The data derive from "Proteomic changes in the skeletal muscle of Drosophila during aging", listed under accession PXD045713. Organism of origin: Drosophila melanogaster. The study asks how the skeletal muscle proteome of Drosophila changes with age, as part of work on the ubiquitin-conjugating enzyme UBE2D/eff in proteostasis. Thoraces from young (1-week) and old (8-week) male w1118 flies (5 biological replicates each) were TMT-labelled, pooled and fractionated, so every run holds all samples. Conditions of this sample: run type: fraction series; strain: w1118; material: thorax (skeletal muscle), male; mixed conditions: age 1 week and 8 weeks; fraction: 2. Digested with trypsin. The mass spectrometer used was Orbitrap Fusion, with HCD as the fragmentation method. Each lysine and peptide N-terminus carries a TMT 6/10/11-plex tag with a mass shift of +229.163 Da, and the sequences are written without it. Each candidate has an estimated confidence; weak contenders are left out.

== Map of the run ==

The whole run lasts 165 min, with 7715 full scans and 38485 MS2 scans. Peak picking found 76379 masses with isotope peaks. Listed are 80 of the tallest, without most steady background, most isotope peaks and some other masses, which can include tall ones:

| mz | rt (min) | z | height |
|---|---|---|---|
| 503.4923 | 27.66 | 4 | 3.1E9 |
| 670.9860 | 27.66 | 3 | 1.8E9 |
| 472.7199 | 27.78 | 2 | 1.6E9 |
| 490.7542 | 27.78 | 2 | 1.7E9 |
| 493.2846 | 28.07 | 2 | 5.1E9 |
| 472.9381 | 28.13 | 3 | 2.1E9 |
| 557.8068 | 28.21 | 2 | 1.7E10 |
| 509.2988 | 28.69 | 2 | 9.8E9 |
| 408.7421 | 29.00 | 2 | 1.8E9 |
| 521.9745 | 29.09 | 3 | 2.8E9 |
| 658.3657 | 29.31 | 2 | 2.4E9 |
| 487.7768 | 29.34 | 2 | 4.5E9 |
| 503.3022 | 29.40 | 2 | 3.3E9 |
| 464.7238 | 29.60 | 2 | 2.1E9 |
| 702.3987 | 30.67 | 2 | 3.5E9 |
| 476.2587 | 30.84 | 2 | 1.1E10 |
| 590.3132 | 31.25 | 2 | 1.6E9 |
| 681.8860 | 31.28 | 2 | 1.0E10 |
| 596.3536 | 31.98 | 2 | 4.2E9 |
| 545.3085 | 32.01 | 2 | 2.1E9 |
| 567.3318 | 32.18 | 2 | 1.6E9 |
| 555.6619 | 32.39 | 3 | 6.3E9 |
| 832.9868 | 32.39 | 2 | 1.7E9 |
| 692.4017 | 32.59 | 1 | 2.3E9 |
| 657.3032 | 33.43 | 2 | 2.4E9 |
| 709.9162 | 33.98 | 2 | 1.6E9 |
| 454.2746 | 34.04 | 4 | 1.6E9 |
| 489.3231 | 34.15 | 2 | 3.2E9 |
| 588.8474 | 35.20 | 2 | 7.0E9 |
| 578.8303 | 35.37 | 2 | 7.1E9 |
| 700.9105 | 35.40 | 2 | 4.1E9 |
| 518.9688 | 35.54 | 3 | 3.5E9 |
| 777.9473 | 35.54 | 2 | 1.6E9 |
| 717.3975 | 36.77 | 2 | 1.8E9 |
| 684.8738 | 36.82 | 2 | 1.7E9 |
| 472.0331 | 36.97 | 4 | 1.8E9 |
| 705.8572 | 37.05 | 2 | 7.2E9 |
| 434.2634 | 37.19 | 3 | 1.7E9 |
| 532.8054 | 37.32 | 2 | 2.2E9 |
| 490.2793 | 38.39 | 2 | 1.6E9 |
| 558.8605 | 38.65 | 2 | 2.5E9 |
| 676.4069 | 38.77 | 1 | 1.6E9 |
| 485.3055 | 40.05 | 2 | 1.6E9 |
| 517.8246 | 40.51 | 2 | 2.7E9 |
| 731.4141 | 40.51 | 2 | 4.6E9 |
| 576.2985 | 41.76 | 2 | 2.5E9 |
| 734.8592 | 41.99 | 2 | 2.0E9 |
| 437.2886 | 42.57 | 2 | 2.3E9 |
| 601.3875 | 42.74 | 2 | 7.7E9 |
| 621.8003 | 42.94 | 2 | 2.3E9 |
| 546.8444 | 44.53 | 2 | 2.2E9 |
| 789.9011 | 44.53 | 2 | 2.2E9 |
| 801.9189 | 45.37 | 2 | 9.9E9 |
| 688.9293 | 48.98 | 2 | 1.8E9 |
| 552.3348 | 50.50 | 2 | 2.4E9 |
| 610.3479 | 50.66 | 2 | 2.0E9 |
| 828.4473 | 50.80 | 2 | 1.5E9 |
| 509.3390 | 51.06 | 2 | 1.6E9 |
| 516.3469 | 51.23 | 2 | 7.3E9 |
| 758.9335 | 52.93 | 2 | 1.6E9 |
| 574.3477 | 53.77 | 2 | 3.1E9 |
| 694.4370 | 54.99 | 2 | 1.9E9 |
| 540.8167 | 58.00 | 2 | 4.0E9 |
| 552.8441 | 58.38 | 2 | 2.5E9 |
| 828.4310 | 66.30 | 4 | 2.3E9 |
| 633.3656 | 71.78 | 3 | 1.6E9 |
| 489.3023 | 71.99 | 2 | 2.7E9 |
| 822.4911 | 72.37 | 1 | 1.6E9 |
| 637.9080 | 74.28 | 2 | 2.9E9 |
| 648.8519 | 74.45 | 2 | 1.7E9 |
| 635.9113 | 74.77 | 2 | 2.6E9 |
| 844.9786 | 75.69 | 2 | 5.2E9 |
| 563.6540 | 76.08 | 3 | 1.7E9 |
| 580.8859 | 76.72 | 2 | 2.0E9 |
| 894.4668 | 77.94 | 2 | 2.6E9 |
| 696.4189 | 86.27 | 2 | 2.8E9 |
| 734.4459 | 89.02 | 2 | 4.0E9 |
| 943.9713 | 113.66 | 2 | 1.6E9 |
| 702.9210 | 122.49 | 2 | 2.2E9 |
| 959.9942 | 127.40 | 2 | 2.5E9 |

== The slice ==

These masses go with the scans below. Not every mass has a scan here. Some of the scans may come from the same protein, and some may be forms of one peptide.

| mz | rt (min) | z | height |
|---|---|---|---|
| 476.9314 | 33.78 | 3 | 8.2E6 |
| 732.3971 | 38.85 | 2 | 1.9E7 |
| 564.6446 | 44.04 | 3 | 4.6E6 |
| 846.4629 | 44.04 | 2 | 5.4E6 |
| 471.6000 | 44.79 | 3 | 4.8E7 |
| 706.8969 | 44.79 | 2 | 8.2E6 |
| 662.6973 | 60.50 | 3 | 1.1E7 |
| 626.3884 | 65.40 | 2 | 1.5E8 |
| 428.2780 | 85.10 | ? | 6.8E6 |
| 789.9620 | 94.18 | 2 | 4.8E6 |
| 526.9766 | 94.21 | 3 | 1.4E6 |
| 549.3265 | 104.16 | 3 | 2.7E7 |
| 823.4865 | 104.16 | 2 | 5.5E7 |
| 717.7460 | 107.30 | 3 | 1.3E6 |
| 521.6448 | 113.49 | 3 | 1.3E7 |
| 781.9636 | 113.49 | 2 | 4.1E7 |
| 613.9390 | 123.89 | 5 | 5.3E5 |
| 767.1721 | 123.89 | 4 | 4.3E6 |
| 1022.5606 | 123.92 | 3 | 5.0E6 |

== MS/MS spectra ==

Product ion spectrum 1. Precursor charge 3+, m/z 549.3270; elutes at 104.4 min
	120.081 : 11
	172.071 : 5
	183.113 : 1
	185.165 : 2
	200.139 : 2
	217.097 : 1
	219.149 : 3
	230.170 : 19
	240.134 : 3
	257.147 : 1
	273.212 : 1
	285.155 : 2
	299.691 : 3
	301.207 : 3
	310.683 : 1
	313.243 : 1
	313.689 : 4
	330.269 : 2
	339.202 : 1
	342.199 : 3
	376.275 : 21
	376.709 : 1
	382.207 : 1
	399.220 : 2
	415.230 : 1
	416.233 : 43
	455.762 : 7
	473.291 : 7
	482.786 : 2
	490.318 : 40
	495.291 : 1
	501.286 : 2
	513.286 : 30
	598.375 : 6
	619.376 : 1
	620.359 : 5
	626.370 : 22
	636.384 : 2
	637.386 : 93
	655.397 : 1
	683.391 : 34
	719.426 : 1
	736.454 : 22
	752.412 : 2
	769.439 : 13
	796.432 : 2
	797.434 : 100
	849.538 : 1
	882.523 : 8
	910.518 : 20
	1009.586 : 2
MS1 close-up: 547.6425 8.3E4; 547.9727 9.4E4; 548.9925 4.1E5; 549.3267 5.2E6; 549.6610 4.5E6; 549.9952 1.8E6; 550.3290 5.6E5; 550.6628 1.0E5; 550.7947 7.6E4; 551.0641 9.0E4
Assigned peaks:
y_1: 376.275
y_2: 490.318
y_3: 637.386
y_4: 736.454
y_5: 849.538
b_1: 301.207
b_2: 416.233
b_3: 513.286
b_4: 626.370
b_5: 683.391
b_6: 797.434
b_7: 910.518
b_8: 1009.586
y_2-NH3: 473.291
y_3-H2O: 619.376
y_3-NH3: 620.359
y_3-NH3^2: 310.683
y_4-NH3: 719.426
a_1: 273.212
a_4: 598.375
a_5: 655.397
a_6: 769.439
a_7: 882.523
int. GN: 172.071
int. LGN: 285.155
int. PLGN: 382.207
int. PLGNL: 495.291
immonium F: 120.081
tag ion: 230.170
Interpretation: ADPLGNLVFNK (99%)

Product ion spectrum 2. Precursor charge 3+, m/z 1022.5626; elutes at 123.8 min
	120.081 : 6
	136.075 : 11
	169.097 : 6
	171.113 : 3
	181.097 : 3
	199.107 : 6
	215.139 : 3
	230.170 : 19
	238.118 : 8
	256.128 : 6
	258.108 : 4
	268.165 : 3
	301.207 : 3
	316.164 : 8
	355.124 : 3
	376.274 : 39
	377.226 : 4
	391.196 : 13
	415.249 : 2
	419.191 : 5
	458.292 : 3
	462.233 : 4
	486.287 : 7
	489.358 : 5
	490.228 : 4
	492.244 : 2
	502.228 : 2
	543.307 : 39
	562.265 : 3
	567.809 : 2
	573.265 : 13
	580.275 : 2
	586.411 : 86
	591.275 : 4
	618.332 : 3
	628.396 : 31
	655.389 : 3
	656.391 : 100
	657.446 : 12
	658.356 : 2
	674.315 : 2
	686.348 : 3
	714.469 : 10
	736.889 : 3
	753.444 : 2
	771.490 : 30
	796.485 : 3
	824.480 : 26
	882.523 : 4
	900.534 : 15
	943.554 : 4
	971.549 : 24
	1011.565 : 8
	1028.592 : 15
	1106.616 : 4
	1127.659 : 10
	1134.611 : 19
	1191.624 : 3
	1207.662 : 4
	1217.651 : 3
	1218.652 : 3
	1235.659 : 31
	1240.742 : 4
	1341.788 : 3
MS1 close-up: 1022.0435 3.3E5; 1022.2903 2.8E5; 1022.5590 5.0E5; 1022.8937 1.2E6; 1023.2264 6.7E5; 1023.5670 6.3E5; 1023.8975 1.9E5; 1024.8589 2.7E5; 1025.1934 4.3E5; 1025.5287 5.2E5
Assigned peaks:
y_1: 376.274
y_2: 489.358
y_3: 586.411
y_4: 657.446
y_5: 714.469
y_6: 771.490
y_7: 900.534
y_8: 1028.592
y_9: 1127.659
y_10: 1240.742
y_11: 1341.788
b_1: 301.207
b_3: 415.249
b_4: 486.287
b_5: 543.307
b_6: 656.391
b_7: 753.444
b_8: 824.480
b_9: 971.549
b_10: 1134.611
b_11: 1235.659
y_7-H2O: 882.523
y_8-NH3: 1011.565
b_11-H2O: 1217.651
a_4: 458.292
a_6: 628.396
a_8: 796.485
a_9: 943.554
a_10: 1106.616
a_11: 1207.662
int. PA: 169.097
int. GI: 171.113
int. TP-H2O: 181.097
int. TP: 199.107
int. TL: 215.139
int. PTG-H2O: 238.118
int. PTG: 256.128
int. QE: 258.108
int. GIP: 268.165
int. PAF: 316.164
int. PTGY: 419.191
int. PTGYA: 490.228
int. PAFYT: 580.275
int. PTGYAT: 591.275
immonium F: 120.081
immonium Y: 136.075
tag ion: 230.170
b_11-H2O 13C: 1218.652
Interpretation: AGGAGIPAFYTPTGYATLVQEGGAPIK (99%)

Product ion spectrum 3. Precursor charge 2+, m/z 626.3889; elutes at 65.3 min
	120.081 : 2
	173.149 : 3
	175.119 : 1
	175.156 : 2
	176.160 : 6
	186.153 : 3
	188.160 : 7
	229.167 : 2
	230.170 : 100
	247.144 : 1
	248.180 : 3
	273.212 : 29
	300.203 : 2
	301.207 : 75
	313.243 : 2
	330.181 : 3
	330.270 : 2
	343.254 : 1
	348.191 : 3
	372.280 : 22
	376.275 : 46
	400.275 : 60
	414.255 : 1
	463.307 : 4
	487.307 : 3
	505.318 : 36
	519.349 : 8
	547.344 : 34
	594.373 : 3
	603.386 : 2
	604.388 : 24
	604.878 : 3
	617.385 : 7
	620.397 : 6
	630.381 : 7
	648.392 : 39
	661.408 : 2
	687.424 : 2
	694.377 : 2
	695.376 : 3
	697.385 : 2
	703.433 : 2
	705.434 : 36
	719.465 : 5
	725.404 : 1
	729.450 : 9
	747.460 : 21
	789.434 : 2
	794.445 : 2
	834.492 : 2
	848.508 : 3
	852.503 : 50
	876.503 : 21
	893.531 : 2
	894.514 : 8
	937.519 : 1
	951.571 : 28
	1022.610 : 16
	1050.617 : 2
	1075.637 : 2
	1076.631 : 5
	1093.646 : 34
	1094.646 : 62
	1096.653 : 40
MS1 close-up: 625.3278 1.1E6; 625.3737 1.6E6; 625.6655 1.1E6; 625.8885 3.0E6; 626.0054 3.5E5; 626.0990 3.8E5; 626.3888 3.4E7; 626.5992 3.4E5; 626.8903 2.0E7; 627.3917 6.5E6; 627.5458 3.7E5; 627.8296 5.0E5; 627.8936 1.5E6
Assigned peaks:
y_1: 376.275
y_2: 505.318
y_3: 604.388
y_4: 705.434
y_5: 852.503
y_6: 951.571
b_1: 301.207
b_2: 400.275
b_3: 547.344
b_4: 648.392
b_5: 747.460
b_6: 876.503
y_2-H2O: 487.307
y_4-H2O: 687.424
y_5-H2O: 834.492
b_4-H2O: 630.381
b_5-H2O: 729.450
a_1: 273.212
a_2: 372.280
a_3: 519.349
a_4: 620.397
a_5: 719.465
a_6: 848.508
prec-H2O^2: 617.385
int. VF: 247.144
int. VFT-H2O: 330.181
int. VFT: 348.191
immonium F: 120.081
tag ion: 230.170
Interpretation: AVFTVEK (99%)

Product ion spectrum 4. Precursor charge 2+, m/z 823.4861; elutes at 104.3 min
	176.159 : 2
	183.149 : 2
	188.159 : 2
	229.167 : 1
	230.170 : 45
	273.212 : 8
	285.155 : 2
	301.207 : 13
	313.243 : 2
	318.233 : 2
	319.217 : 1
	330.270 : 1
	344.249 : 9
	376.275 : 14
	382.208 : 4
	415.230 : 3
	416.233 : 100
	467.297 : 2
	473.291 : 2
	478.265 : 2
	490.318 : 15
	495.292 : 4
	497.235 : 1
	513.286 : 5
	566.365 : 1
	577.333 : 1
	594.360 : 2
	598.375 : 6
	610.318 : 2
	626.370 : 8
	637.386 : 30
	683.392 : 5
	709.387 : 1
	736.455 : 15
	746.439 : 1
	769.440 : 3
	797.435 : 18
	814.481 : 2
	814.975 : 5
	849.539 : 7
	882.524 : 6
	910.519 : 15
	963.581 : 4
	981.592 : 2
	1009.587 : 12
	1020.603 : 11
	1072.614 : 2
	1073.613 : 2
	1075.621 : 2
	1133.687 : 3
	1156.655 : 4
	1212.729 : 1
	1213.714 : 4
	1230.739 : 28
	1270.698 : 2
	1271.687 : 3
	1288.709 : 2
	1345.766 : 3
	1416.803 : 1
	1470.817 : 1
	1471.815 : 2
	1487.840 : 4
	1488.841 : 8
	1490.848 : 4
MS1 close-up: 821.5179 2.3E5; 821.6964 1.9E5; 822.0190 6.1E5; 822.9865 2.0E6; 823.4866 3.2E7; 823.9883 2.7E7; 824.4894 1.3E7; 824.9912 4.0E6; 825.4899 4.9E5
Same neutral mass as scan 1, at another charge and at about the same time. Shared peaks include scan 1's b_6, b_7, b_8, y_1, y_2, y_3, y_4 and y_5.
Assigned peaks:
y_1: 376.275
y_2: 490.318
y_3: 637.386
y_4: 736.455
y_5: 849.539
y_6: 963.581
y_7: 1020.603
y_8: 1133.687
y_9: 1230.739
y_10: 1345.766
b_1: 301.207
b_2: 416.233
b_3: 513.286
b_4: 626.370
b_5: 683.392
b_6: 797.435
b_7: 910.519
b_8: 1009.587
b_9: 1156.655
b_10: 1270.698
y_2-NH3: 473.291
y_9-NH3: 1213.714
a_1: 273.212
a_4: 598.375
a_6: 769.440
a_7: 882.524
a_8: 981.592
prec-H2O^2: 814.481
prec-NH3^2: 814.975
int. LGN: 285.155
int. PLGN: 382.208
int. PLGNL: 495.292
int. PLGNLV: 594.360
tag ion: 230.170
Interpretation: ADPLGNLVFNK (99%)

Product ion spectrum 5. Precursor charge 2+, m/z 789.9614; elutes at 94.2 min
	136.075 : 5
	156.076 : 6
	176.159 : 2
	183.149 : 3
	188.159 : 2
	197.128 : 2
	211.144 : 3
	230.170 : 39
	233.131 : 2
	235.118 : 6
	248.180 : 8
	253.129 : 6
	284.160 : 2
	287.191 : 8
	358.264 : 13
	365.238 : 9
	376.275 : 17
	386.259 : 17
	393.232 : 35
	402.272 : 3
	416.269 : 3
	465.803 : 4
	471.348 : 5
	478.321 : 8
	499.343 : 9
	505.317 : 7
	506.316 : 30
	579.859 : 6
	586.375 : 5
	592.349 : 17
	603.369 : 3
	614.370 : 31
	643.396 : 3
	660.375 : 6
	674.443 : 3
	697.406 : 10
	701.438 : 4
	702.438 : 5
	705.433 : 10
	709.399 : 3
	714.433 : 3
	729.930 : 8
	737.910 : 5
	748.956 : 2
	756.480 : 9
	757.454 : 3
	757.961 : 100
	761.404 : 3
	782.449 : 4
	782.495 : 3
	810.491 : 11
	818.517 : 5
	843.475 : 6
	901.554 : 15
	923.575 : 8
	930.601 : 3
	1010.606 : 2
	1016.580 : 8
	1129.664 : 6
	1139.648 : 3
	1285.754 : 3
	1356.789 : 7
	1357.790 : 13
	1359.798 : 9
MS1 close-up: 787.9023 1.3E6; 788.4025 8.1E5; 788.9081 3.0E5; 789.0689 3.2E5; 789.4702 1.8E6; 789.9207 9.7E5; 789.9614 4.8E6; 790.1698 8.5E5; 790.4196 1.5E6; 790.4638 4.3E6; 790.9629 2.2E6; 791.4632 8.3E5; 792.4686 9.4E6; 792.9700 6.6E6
Assigned peaks:
y_1: 376.275
y_2: 505.317
y_3: 592.349
y_4: 705.433
y_5: 818.517
b_1: 287.191
b_2: 386.259
b_3: 499.343
b_4: 614.370
b_5: 761.404
y_6-CH4SO: 901.554
y_7-CH4SO: 1016.580
y_8-CH4SO: 1129.664
b_5-CH4SO: 697.406
b_6-CH4SO: 810.491
b_7-CH4SO: 923.575
b_8-CH4SO: 1010.606
b_9-CH4SO: 1139.648
a_2: 358.264
a_3: 471.348
a_4: 586.375
prec-CH4SO^2: 757.961
tag ion: 230.170
Interpretation: GVIDM(ox)IISEK (99%)

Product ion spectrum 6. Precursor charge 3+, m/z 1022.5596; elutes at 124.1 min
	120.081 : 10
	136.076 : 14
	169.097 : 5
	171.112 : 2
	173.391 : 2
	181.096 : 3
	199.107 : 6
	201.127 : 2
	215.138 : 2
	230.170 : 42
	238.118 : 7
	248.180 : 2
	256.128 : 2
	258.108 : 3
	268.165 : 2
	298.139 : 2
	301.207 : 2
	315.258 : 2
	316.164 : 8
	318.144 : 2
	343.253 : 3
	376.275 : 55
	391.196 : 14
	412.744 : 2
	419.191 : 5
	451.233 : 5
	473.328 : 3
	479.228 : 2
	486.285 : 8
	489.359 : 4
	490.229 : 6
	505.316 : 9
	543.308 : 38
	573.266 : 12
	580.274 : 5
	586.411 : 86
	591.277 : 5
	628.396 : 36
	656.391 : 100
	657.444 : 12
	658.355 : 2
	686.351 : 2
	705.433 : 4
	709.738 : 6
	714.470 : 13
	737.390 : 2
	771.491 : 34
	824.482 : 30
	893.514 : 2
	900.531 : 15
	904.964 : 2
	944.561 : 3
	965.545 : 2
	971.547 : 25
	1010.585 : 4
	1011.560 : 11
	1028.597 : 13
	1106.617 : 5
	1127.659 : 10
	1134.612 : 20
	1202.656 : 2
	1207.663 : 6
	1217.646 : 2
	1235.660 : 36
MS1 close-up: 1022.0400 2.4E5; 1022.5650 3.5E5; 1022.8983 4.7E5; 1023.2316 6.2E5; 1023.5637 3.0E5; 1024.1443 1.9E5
The same precursor as scan 2 and at about the same time. The peaks in common include scan 2's y_2, y_3, y_4, y_5, y_6, y_7, y_8 and y_9.
Assigned peaks:
y_1: 376.275
y_2: 489.359
y_3: 586.411
y_4: 657.444
y_5: 714.470
y_6: 771.491
y_7: 900.531
y_8: 1028.597
y_9: 1127.659
b_1: 301.207
b_4: 486.285
b_5: 543.308
b_6: 656.391
b_8: 824.482
b_9: 971.547
b_10: 1134.612
b_11: 1235.660
y_8-H2O: 1010.585
y_8-NH3: 1011.560
b_11-H2O: 1217.646
a_6: 628.396
a_10: 1106.617
a_11: 1207.663
int. PA: 169.097
int. GI: 171.112
int. TP-H2O: 181.096
int. TP: 199.107
int. TL: 215.138
int. PTG-H2O: 238.118
int. PTG: 256.128
int. QE: 258.108
int. GIP: 268.165
int. PAF: 316.164
int. PTGY: 419.191
int. PAFY: 479.228
int. PTGYA: 490.229
int. PAFYT: 580.274
int. PTGYAT: 591.277
immonium F: 120.081
immonium Y: 136.076
tag ion: 230.170
Interpretation: AGGAGIPAFYTPTGYATLVQEGGAPIK (99%)

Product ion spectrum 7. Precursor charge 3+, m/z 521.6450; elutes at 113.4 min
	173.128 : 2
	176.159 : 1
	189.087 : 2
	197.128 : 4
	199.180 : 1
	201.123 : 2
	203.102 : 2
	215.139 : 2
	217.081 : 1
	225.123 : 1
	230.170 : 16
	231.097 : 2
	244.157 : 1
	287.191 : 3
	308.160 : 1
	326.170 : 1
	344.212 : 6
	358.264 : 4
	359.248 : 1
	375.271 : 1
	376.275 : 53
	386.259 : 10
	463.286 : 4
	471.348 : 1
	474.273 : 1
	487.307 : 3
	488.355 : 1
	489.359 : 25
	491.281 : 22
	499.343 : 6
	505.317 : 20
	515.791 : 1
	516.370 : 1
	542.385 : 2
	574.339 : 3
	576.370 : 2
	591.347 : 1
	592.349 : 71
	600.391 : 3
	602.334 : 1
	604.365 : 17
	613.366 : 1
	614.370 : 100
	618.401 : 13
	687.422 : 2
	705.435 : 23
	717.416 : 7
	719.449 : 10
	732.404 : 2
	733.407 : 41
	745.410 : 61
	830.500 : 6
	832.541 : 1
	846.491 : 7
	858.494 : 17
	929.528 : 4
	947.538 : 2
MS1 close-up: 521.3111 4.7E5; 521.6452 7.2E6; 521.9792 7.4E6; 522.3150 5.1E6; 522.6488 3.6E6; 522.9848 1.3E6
Compared with scan 5, the neutral mass is about 16.00 Da lighter. The peaks in common include that scan's b_1, b_2, b_3, b_4, y_1, y_2, y_3 and y_4. Shifted by that mass: that scan's b_5 to 745.410.
Assigned peaks:
y_1: 376.275
y_2: 505.317
y_3: 592.349
y_4: 705.435
b_1: 287.191
b_2: 386.259
b_3: 499.343
b_4: 614.370
b_5: 745.410
b_6: 858.494
y_1-NH3: 359.248
y_2-H2O: 487.307
y_2-H2O^2: 244.157
y_3-H2O: 574.339
y_4-H2O: 687.422
y_4-H2O^2: 344.212
a_2: 358.264
a_3: 471.348
a_5: 717.416
a_6: 830.500
int. IS-CO: 173.128
int. SE-CO: 189.087
int. IS: 201.123
int. SE: 217.081
tag ion: 230.170
Interpretation: GVIDMIISEK (99%)

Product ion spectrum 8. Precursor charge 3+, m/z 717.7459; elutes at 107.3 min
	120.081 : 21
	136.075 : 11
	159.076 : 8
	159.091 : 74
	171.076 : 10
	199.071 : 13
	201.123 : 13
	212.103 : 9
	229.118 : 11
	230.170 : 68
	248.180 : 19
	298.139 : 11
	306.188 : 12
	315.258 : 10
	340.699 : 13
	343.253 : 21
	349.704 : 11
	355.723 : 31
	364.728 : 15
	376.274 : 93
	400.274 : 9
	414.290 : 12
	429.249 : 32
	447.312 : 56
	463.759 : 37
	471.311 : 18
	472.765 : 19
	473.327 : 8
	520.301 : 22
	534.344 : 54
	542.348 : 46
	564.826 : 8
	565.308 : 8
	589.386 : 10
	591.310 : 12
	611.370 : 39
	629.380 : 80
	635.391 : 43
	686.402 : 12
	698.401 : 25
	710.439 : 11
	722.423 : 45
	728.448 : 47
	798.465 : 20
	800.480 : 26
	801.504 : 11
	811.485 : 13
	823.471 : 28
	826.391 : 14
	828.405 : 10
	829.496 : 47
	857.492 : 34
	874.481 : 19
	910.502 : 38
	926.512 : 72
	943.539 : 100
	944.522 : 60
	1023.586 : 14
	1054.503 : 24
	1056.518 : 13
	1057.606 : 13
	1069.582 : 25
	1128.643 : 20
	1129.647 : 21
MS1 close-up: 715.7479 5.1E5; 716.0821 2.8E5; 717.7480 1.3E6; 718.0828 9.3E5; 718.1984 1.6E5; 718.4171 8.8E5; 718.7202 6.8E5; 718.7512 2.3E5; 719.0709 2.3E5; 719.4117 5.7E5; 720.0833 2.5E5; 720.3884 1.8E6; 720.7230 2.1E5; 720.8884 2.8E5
Assigned peaks:
y_1: 376.274
y_2: 447.312
y_3: 534.344
y_4: 635.391
y_5: 722.423
y_6: 823.471
y_7: 910.502
y_8: 1023.586
b_2: 400.274
b_3: 471.311
b_4: 542.348
b_5: 629.380
b_6: 728.448
b_7: 857.492
b_8: 944.522
b_9: 1057.606
b_10: 1128.643
b_5-H2O: 611.370
b_6-H2O: 710.439
b_8-H2O: 926.512
a_7: 829.496
int. AS: 159.076
int. SL: 201.123
int. VE: 229.118
tag ion: 230.170
b_10 13C: 1129.647
Interpretation: GLAASVESLALSTSTSAK (99%)

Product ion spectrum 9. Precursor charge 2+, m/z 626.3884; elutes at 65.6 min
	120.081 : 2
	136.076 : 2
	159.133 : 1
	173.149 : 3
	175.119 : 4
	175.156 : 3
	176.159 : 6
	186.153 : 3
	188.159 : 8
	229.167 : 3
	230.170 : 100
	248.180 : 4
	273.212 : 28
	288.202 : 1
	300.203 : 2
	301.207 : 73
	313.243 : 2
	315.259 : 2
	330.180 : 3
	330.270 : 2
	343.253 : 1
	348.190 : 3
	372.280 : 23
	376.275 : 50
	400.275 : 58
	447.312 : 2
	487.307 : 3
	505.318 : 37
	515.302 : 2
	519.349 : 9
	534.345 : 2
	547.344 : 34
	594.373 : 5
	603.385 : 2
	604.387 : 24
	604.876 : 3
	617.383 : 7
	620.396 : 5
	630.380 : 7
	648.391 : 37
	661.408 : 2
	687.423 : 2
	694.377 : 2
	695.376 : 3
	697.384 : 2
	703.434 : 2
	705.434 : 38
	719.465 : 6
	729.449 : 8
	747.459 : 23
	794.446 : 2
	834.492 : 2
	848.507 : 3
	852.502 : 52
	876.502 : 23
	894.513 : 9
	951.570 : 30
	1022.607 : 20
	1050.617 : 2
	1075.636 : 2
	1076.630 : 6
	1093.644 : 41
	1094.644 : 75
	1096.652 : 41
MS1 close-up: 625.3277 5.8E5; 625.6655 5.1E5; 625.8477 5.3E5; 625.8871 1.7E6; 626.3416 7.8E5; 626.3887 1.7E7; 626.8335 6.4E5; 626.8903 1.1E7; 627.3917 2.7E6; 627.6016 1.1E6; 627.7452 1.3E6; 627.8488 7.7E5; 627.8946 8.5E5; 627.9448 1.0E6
Same precursor as scan 3 and at about the same time. The peaks in common include scan 3's b_5, b_6, y_1, y_2, y_3, y_4, y_5 and y_6.
Assigned peaks:
y_1: 376.275
y_2: 505.318
y_3: 604.387
y_4: 705.434
y_5: 852.502
y_6: 951.570
b_1: 301.207
b_2: 400.275
b_3: 547.344
b_4: 648.391
b_5: 747.459
b_6: 876.502
y_2-H2O: 487.307
y_4-H2O: 687.423
y_5-H2O: 834.492
b_4-H2O: 630.380
b_5-H2O: 729.449
a_1: 273.212
a_2: 372.280
a_3: 519.349
a_4: 620.396
a_5: 719.465
a_6: 848.507
prec-H2O^2: 617.383
int. VFT-H2O: 330.180
int. VFT: 348.190
immonium F: 120.081
tag ion: 230.170
Interpretation: AVFTVEK (99%)

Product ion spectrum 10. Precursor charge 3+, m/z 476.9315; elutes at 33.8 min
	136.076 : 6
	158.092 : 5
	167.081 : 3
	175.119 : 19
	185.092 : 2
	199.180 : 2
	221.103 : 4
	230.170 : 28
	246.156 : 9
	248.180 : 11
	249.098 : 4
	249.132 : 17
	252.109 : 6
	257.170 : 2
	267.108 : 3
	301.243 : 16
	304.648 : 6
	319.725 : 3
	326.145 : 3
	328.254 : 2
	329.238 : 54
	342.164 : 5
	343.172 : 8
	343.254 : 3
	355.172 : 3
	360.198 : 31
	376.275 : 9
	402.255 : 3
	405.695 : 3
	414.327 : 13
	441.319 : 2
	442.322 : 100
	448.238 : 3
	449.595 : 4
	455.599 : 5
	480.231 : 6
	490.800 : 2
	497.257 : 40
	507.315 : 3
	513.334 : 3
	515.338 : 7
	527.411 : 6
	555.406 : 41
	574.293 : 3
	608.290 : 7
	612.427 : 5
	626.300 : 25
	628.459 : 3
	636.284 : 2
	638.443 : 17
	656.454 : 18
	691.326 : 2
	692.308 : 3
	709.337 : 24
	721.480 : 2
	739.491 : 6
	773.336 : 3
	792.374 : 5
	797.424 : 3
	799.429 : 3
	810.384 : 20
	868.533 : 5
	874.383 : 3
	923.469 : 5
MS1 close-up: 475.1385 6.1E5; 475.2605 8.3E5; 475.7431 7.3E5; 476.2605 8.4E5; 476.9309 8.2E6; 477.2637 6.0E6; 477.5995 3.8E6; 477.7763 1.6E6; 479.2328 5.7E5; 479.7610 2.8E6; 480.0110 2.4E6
Assigned peaks:
y_1: 175.119
y_2: 246.156
y_3: 360.198
y_4: 497.257
y_4^2: 249.132
y_5: 626.300
y_6: 773.336
y_7: 874.383
b_1: 329.238
b_2: 442.322
b_3: 555.406
b_4: 656.454
y_1-NH3: 158.092
y_3-NH3: 343.172
y_4-NH3: 480.231
y_5-H2O: 608.290
y_5-H2O^2: 304.648
y_6-CH4SO: 709.337
y_7-CH4SO: 810.384
y_8-CH4SO: 923.469
b_4-H2O: 638.443
b_5-CH4SO: 739.491
b_6-CH4SO: 868.533
a_1: 301.243
a_2: 414.327
a_3: 527.411
a_4: 628.459
prec-CH4SO^3: 455.599
int. EH-H2O: 249.098
int. HN: 252.109
int. EH: 267.108
tag ion: 230.170
Interpretation: VIITM(ox)EHNAR (99%)

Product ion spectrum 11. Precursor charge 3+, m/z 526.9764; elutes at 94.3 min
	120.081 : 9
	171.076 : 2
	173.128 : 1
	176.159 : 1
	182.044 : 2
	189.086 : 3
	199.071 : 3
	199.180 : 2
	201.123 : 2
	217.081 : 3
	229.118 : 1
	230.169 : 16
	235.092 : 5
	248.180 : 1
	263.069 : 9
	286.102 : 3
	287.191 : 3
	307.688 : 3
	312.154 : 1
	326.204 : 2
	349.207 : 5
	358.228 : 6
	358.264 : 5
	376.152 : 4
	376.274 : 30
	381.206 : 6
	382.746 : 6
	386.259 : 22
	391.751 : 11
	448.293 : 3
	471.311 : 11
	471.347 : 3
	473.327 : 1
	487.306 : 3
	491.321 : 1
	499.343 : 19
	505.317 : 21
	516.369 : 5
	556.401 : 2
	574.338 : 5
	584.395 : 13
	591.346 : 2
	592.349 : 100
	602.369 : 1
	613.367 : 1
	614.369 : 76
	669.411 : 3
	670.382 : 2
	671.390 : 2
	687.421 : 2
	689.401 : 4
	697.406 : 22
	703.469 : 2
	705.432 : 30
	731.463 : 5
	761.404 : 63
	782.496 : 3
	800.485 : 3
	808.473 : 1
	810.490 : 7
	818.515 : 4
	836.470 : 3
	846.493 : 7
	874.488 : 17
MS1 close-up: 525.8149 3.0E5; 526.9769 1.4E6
Same neutral mass as scan 5, at another charge and at about the same time. Shared peaks include that scan's b_3, b_4, b_5, y_1, y_2, y_3, y_4 and y_5.
Assigned peaks:
y_1: 376.274
y_2: 505.317
y_3: 592.349
y_4: 705.432
y_5: 818.515
b_1: 287.191
b_2: 386.259
b_3: 499.343
b_4: 614.369
b_5: 761.404
b_6: 874.488
y_2-H2O: 487.306
y_3-H2O: 574.338
y_4-H2O: 687.421
b_5-CH4SO: 697.406
b_6-CH4SO: 810.490
a_2: 358.264
a_3: 471.347
a_6: 846.493
int. IS-CO: 173.128
int. SE-CO: 189.086
int. SE-H2O: 199.071
int. IS: 201.123
int. SE: 217.081
int. ID: 229.118
int. DM(ox): 263.069
int. IDM(ox): 376.152
tag ion: 230.169
Interpretation: GVIDM(ox)IISEK (99%)

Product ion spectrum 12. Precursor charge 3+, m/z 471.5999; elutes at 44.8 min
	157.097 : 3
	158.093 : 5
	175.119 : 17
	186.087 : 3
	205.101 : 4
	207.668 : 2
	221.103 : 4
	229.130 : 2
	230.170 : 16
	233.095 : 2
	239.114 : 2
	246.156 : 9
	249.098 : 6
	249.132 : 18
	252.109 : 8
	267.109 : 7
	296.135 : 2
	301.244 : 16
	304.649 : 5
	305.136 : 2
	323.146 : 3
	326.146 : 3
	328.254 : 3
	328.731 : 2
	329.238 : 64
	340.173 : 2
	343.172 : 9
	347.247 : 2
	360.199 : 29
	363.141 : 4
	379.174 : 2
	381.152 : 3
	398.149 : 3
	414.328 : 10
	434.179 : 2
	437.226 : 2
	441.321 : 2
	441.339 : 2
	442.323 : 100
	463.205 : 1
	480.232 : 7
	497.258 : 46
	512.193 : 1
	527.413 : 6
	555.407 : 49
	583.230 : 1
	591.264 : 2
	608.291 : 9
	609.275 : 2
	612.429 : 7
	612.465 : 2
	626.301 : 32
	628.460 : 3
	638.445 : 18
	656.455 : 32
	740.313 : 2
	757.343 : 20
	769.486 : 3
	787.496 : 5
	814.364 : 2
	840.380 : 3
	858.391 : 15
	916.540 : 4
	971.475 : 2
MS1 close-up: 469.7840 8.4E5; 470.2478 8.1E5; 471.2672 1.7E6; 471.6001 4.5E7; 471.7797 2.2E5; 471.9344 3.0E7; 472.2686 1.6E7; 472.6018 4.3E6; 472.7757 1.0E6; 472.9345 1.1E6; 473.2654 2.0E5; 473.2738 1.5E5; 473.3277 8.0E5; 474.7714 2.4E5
Against scan 10, this peptide measures about 15.99 Da lighter. Recurring here: that scan's b_3, b_4, y_1, y_2, y_3, y_4, y_4^2 and y_5. Moved by the same mass: scan 10's y_6 to 757.343, y_7 to 858.391.
Assigned peaks:
y_1: 175.119
y_2: 246.156
y_3: 360.199
y_4: 497.258
y_4^2: 249.132
y_5: 626.301
y_6: 757.343
y_6^2: 379.174
y_7: 858.391
y_8: 971.475
b_1: 329.238
b_2: 442.323
b_3: 555.407
b_4: 656.455
b_5: 787.496
b_6: 916.540
y_1-NH3: 158.093
y_2-NH3: 229.130
y_3-NH3: 343.172
y_4-NH3: 480.232
y_5-H2O: 608.291
y_5-NH3: 609.275
y_5-H2O^2: 304.649
y_6-NH3: 740.313
y_7-H2O: 840.380
b_4-H2O: 638.445
b_5-H2O: 769.486
a_1: 301.244
a_2: 414.328
a_3: 527.413
a_4: 628.460
int. NA: 186.087
int. TM-CO: 205.101
int. TM: 233.095
int. EH-CO: 239.114
int. EH-H2O: 249.098
int. HN: 252.109
int. EH: 267.109
int. HNA: 323.146
int. EHN-H2O: 363.141
int. EHN: 381.152
int. MEH: 398.149
int. MEHN: 512.193
tag ion: 230.170
Interpretation: VIITMEHNAR (99%)

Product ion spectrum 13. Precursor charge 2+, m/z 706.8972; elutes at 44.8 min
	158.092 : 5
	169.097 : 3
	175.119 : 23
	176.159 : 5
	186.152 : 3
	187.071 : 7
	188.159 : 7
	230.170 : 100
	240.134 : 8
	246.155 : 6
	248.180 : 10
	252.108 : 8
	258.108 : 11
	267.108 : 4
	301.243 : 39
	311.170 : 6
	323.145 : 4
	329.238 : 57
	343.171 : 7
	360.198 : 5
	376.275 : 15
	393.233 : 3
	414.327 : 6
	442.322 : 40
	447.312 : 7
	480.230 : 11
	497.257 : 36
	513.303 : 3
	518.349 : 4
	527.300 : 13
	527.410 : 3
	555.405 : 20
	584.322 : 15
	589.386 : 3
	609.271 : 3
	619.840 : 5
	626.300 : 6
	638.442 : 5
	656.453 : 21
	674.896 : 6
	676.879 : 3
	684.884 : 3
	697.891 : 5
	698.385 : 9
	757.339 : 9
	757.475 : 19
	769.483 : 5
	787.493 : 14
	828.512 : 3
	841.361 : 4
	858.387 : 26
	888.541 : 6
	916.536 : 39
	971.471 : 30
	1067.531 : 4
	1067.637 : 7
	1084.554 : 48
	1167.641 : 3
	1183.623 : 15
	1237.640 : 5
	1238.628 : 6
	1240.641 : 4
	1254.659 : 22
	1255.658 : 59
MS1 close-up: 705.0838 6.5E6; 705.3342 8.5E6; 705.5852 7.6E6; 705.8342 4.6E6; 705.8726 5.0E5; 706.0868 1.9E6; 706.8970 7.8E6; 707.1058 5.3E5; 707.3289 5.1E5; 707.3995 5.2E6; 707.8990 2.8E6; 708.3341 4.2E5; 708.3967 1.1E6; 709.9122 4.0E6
The same neutral mass as scan 12, in a different charge state and at about the same time. Recurring here: scan 12's y_1, y_2, y_3, y_4, y_5, y_6, y_7 and y_8.
Assigned peaks:
y_1: 175.119
y_2: 246.155
y_3: 360.198
y_4: 497.257
y_5: 626.300
y_6: 757.339
y_7: 858.387
y_8: 971.471
y_9: 1084.554
b_1: 329.238
b_2: 442.322
b_3: 555.405
b_4: 656.453
b_5: 787.493
b_6: 916.536
b_7^2: 527.300
b_8: 1167.641
b_8^2: 584.322
b_9^2: 619.840
y_1-NH3: 158.092
y_3-NH3: 343.171
y_4-NH3: 480.230
y_5-NH3: 609.271
y_7-NH3: 841.361
y_9-NH3: 1067.531
b_4-H2O: 638.442
b_5-H2O: 769.483
a_1: 301.243
a_2: 414.327
a_3: 527.410
a_6: 888.541
prec-H2O^2: 697.891
prec-NH3^2: 698.385
int. HN: 252.108
int. EH: 267.108
int. HNA: 323.145
tag ion: 230.170
Interpretation: VIITMEHNAR (99%)

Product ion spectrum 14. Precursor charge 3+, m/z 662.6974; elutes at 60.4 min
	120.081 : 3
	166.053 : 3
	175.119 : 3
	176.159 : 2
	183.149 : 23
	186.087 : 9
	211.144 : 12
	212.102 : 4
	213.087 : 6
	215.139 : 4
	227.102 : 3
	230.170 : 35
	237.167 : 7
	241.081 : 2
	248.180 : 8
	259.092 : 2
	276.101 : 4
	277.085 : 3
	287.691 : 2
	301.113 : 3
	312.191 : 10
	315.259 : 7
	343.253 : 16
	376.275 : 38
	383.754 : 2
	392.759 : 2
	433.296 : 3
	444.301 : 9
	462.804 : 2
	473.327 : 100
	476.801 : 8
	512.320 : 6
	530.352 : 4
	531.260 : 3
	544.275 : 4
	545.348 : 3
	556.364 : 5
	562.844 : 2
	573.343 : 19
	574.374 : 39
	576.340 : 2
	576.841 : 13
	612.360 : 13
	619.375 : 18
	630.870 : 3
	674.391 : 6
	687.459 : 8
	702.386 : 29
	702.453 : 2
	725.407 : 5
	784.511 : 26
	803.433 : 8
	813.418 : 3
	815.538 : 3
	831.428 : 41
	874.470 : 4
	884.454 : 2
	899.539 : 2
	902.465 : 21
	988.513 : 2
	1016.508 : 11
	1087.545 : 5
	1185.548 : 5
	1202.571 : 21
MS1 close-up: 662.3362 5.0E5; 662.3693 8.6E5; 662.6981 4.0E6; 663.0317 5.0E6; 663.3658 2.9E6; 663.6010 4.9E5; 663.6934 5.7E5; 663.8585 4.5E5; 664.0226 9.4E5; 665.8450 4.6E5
Assigned peaks:
y_1: 376.275
y_2: 473.327
y_2^2: 237.167
y_3: 574.374
y_3^2: 287.691
y_4: 687.459
y_5: 784.511
y_5^2: 392.759
y_6: 899.539
b_1: 343.253
b_2: 444.301
b_3: 573.343
b_4: 702.386
b_5: 831.428
b_6: 902.465
b_7: 1016.508
b_8: 1087.545
b_9: 1202.571
y_3-H2O: 556.364
y_5-H2O^2: 383.754
b_5-H2O: 813.418
b_6-H2O: 884.454
b_9-NH3: 1185.548
a_1: 315.259
a_3: 545.348
a_4: 674.391
a_5: 803.433
a_6: 874.470
a_7: 988.513
int. PI-CO: 183.149
int. AN: 186.087
int. PI: 211.144
int. DP: 213.087
int. IT: 215.139
int. EE-H2O: 241.081
int. EE: 259.092
int. NAD: 301.113
int. PIT: 312.191
tag ion: 230.170
Interpretation: LTEEEANADPITPK (99%)

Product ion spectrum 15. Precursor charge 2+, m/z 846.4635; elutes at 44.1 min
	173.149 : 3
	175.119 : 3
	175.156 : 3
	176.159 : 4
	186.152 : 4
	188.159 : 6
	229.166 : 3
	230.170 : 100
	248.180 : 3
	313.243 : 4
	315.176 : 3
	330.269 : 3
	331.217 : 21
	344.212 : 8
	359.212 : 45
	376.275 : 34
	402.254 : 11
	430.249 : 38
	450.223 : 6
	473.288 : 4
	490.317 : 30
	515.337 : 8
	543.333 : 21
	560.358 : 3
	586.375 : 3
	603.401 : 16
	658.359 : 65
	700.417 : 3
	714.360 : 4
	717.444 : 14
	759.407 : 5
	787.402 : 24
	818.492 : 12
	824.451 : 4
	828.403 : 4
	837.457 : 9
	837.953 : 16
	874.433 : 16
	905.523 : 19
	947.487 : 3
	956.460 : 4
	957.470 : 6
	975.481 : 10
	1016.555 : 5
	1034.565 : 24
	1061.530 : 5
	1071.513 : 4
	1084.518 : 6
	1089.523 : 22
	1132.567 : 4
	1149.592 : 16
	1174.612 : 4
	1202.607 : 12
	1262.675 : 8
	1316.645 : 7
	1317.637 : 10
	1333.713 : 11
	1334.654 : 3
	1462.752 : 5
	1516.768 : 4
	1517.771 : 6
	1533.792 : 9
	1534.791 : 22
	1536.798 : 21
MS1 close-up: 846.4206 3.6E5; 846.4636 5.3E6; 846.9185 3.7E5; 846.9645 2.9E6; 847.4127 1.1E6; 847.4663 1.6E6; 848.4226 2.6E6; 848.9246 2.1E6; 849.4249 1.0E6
Assigned peaks:
y_1: 376.275
y_2: 490.317
y_3: 603.401
y_4: 717.444
y_5: 818.492
y_6: 905.523
y_7: 1034.565
y_8: 1149.592
y_9: 1262.675
y_10: 1333.713
b_1: 359.212
b_2: 430.249
b_3: 543.333
b_4: 658.359
b_5: 787.402
b_6: 874.433
b_7: 975.481
b_8: 1089.523
b_9: 1202.607
b_10: 1316.645
y_2-NH3: 473.288
y_3-NH3: 586.375
y_4-NH3: 700.417
y_7-H2O: 1016.555
y_8-NH3: 1132.567
b_7-H2O: 957.470
b_8-H2O: 1071.513
a_1: 331.217
a_2: 402.254
a_3: 515.337
a_5: 759.407
a_7: 947.487
a_8: 1061.530
a_9: 1174.612
prec-H2O^2: 837.457
prec-NH3^2: 837.953
tag ion: 230.170
b_10 13C: 1317.637
Interpretation: EALDESTNLNK (99%)

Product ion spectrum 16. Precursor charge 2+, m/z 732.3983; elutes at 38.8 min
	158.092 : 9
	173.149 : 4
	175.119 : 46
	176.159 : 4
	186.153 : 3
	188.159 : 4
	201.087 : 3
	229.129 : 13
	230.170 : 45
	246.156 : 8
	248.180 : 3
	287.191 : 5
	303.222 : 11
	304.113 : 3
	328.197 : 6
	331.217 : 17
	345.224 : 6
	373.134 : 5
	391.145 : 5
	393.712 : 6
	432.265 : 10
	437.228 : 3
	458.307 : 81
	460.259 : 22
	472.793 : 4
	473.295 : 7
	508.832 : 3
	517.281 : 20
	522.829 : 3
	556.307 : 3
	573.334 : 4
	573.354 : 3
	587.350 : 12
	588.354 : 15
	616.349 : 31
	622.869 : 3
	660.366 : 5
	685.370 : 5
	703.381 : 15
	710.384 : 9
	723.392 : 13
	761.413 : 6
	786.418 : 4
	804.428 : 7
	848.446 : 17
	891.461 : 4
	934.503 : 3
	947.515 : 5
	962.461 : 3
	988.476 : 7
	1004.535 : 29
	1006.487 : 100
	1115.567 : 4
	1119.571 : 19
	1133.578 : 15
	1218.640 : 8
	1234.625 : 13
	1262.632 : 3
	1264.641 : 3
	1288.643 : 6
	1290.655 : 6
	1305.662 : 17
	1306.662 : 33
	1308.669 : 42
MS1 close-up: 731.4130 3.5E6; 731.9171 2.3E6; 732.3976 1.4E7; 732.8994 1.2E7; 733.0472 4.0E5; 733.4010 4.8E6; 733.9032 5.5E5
Assigned peaks:
y_1: 175.119
y_2: 246.156
y_3: 345.224
y_4: 458.307
y_5: 573.334
y_6: 660.366
y_7: 761.413
y_8: 848.446
y_9: 947.515
y_10: 1004.535
y_11: 1133.578
b_1: 331.217
b_2: 460.259
b_3: 517.281
b_4: 616.349
b_5: 703.381
b_6: 804.428
b_7: 891.461
b_8: 1006.487
b_9: 1119.571
b_10: 1218.640
y_1-NH3: 158.092
y_2-NH3: 229.129
y_3-NH3: 328.197
y_5-NH3: 556.307
y_11-H2O: 1115.567
b_5-H2O: 685.370
b_6-H2O: 786.418
b_8-H2O: 988.476
a_1: 303.222
a_2: 432.265
a_4: 588.354
prec-H2O^2: 723.392
int. TSD: 304.113
int. STSD: 391.145
tag ion: 230.170
Interpretation: TEGVSTSDIVAR (99%)

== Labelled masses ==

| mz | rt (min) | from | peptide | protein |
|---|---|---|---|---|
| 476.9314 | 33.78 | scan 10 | VIITM(ox)EHNAR | Scot |
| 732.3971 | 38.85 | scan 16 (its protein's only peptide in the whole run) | TEGVSTSDIVAR | Pcyt1 (rests on one peptide) |
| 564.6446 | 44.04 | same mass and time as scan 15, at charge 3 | EALDESTNLNK | kis |
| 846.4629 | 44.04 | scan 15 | EALDESTNLNK | kis |
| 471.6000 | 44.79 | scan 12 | VIITMEHNAR | Scot |
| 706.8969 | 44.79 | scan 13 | VIITMEHNAR | Scot |
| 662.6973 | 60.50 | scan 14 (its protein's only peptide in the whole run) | LTEEEANADPITPK | Mettl1 (rests on one peptide) |
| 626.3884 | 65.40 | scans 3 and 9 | AVFTVEK | Scot |
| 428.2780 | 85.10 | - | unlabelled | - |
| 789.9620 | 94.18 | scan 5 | GVIDM(ox)IISEK | Scot |
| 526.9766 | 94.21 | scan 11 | GVIDM(ox)IISEK | Scot |
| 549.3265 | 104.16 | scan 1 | ADPLGNLVFNK | Scot |
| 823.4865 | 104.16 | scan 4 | ADPLGNLVFNK | Scot |
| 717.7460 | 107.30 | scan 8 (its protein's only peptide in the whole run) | GLAASVESLALSTSTSAK | Mon1 (rests on one peptide) |
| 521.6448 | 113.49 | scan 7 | GVIDMIISEK | Scot |
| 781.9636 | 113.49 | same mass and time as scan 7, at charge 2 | GVIDMIISEK | Scot |
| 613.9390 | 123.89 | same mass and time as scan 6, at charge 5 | AGGAGIPAFYTPTGYATLVQEGGAPIK | Scot |
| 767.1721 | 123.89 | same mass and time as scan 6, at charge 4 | AGGAGIPAFYTPTGYATLVQEGGAPIK | Scot |
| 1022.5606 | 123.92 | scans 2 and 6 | AGGAGIPAFYTPTGYATLVQEGGAPIK | Scot |

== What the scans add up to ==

- Scans 1, 2, 3, 4, 5, 6, 7, 9, 10, 11, 12 and 13: 5 peptides of Succinyl-CoA:3-ketoacid-coenzyme A transferase, mitochondrial (Scot, Q9W058). These scans cover residues 141-167, 209-219, 433-442 and 460-476 of its 516 residues.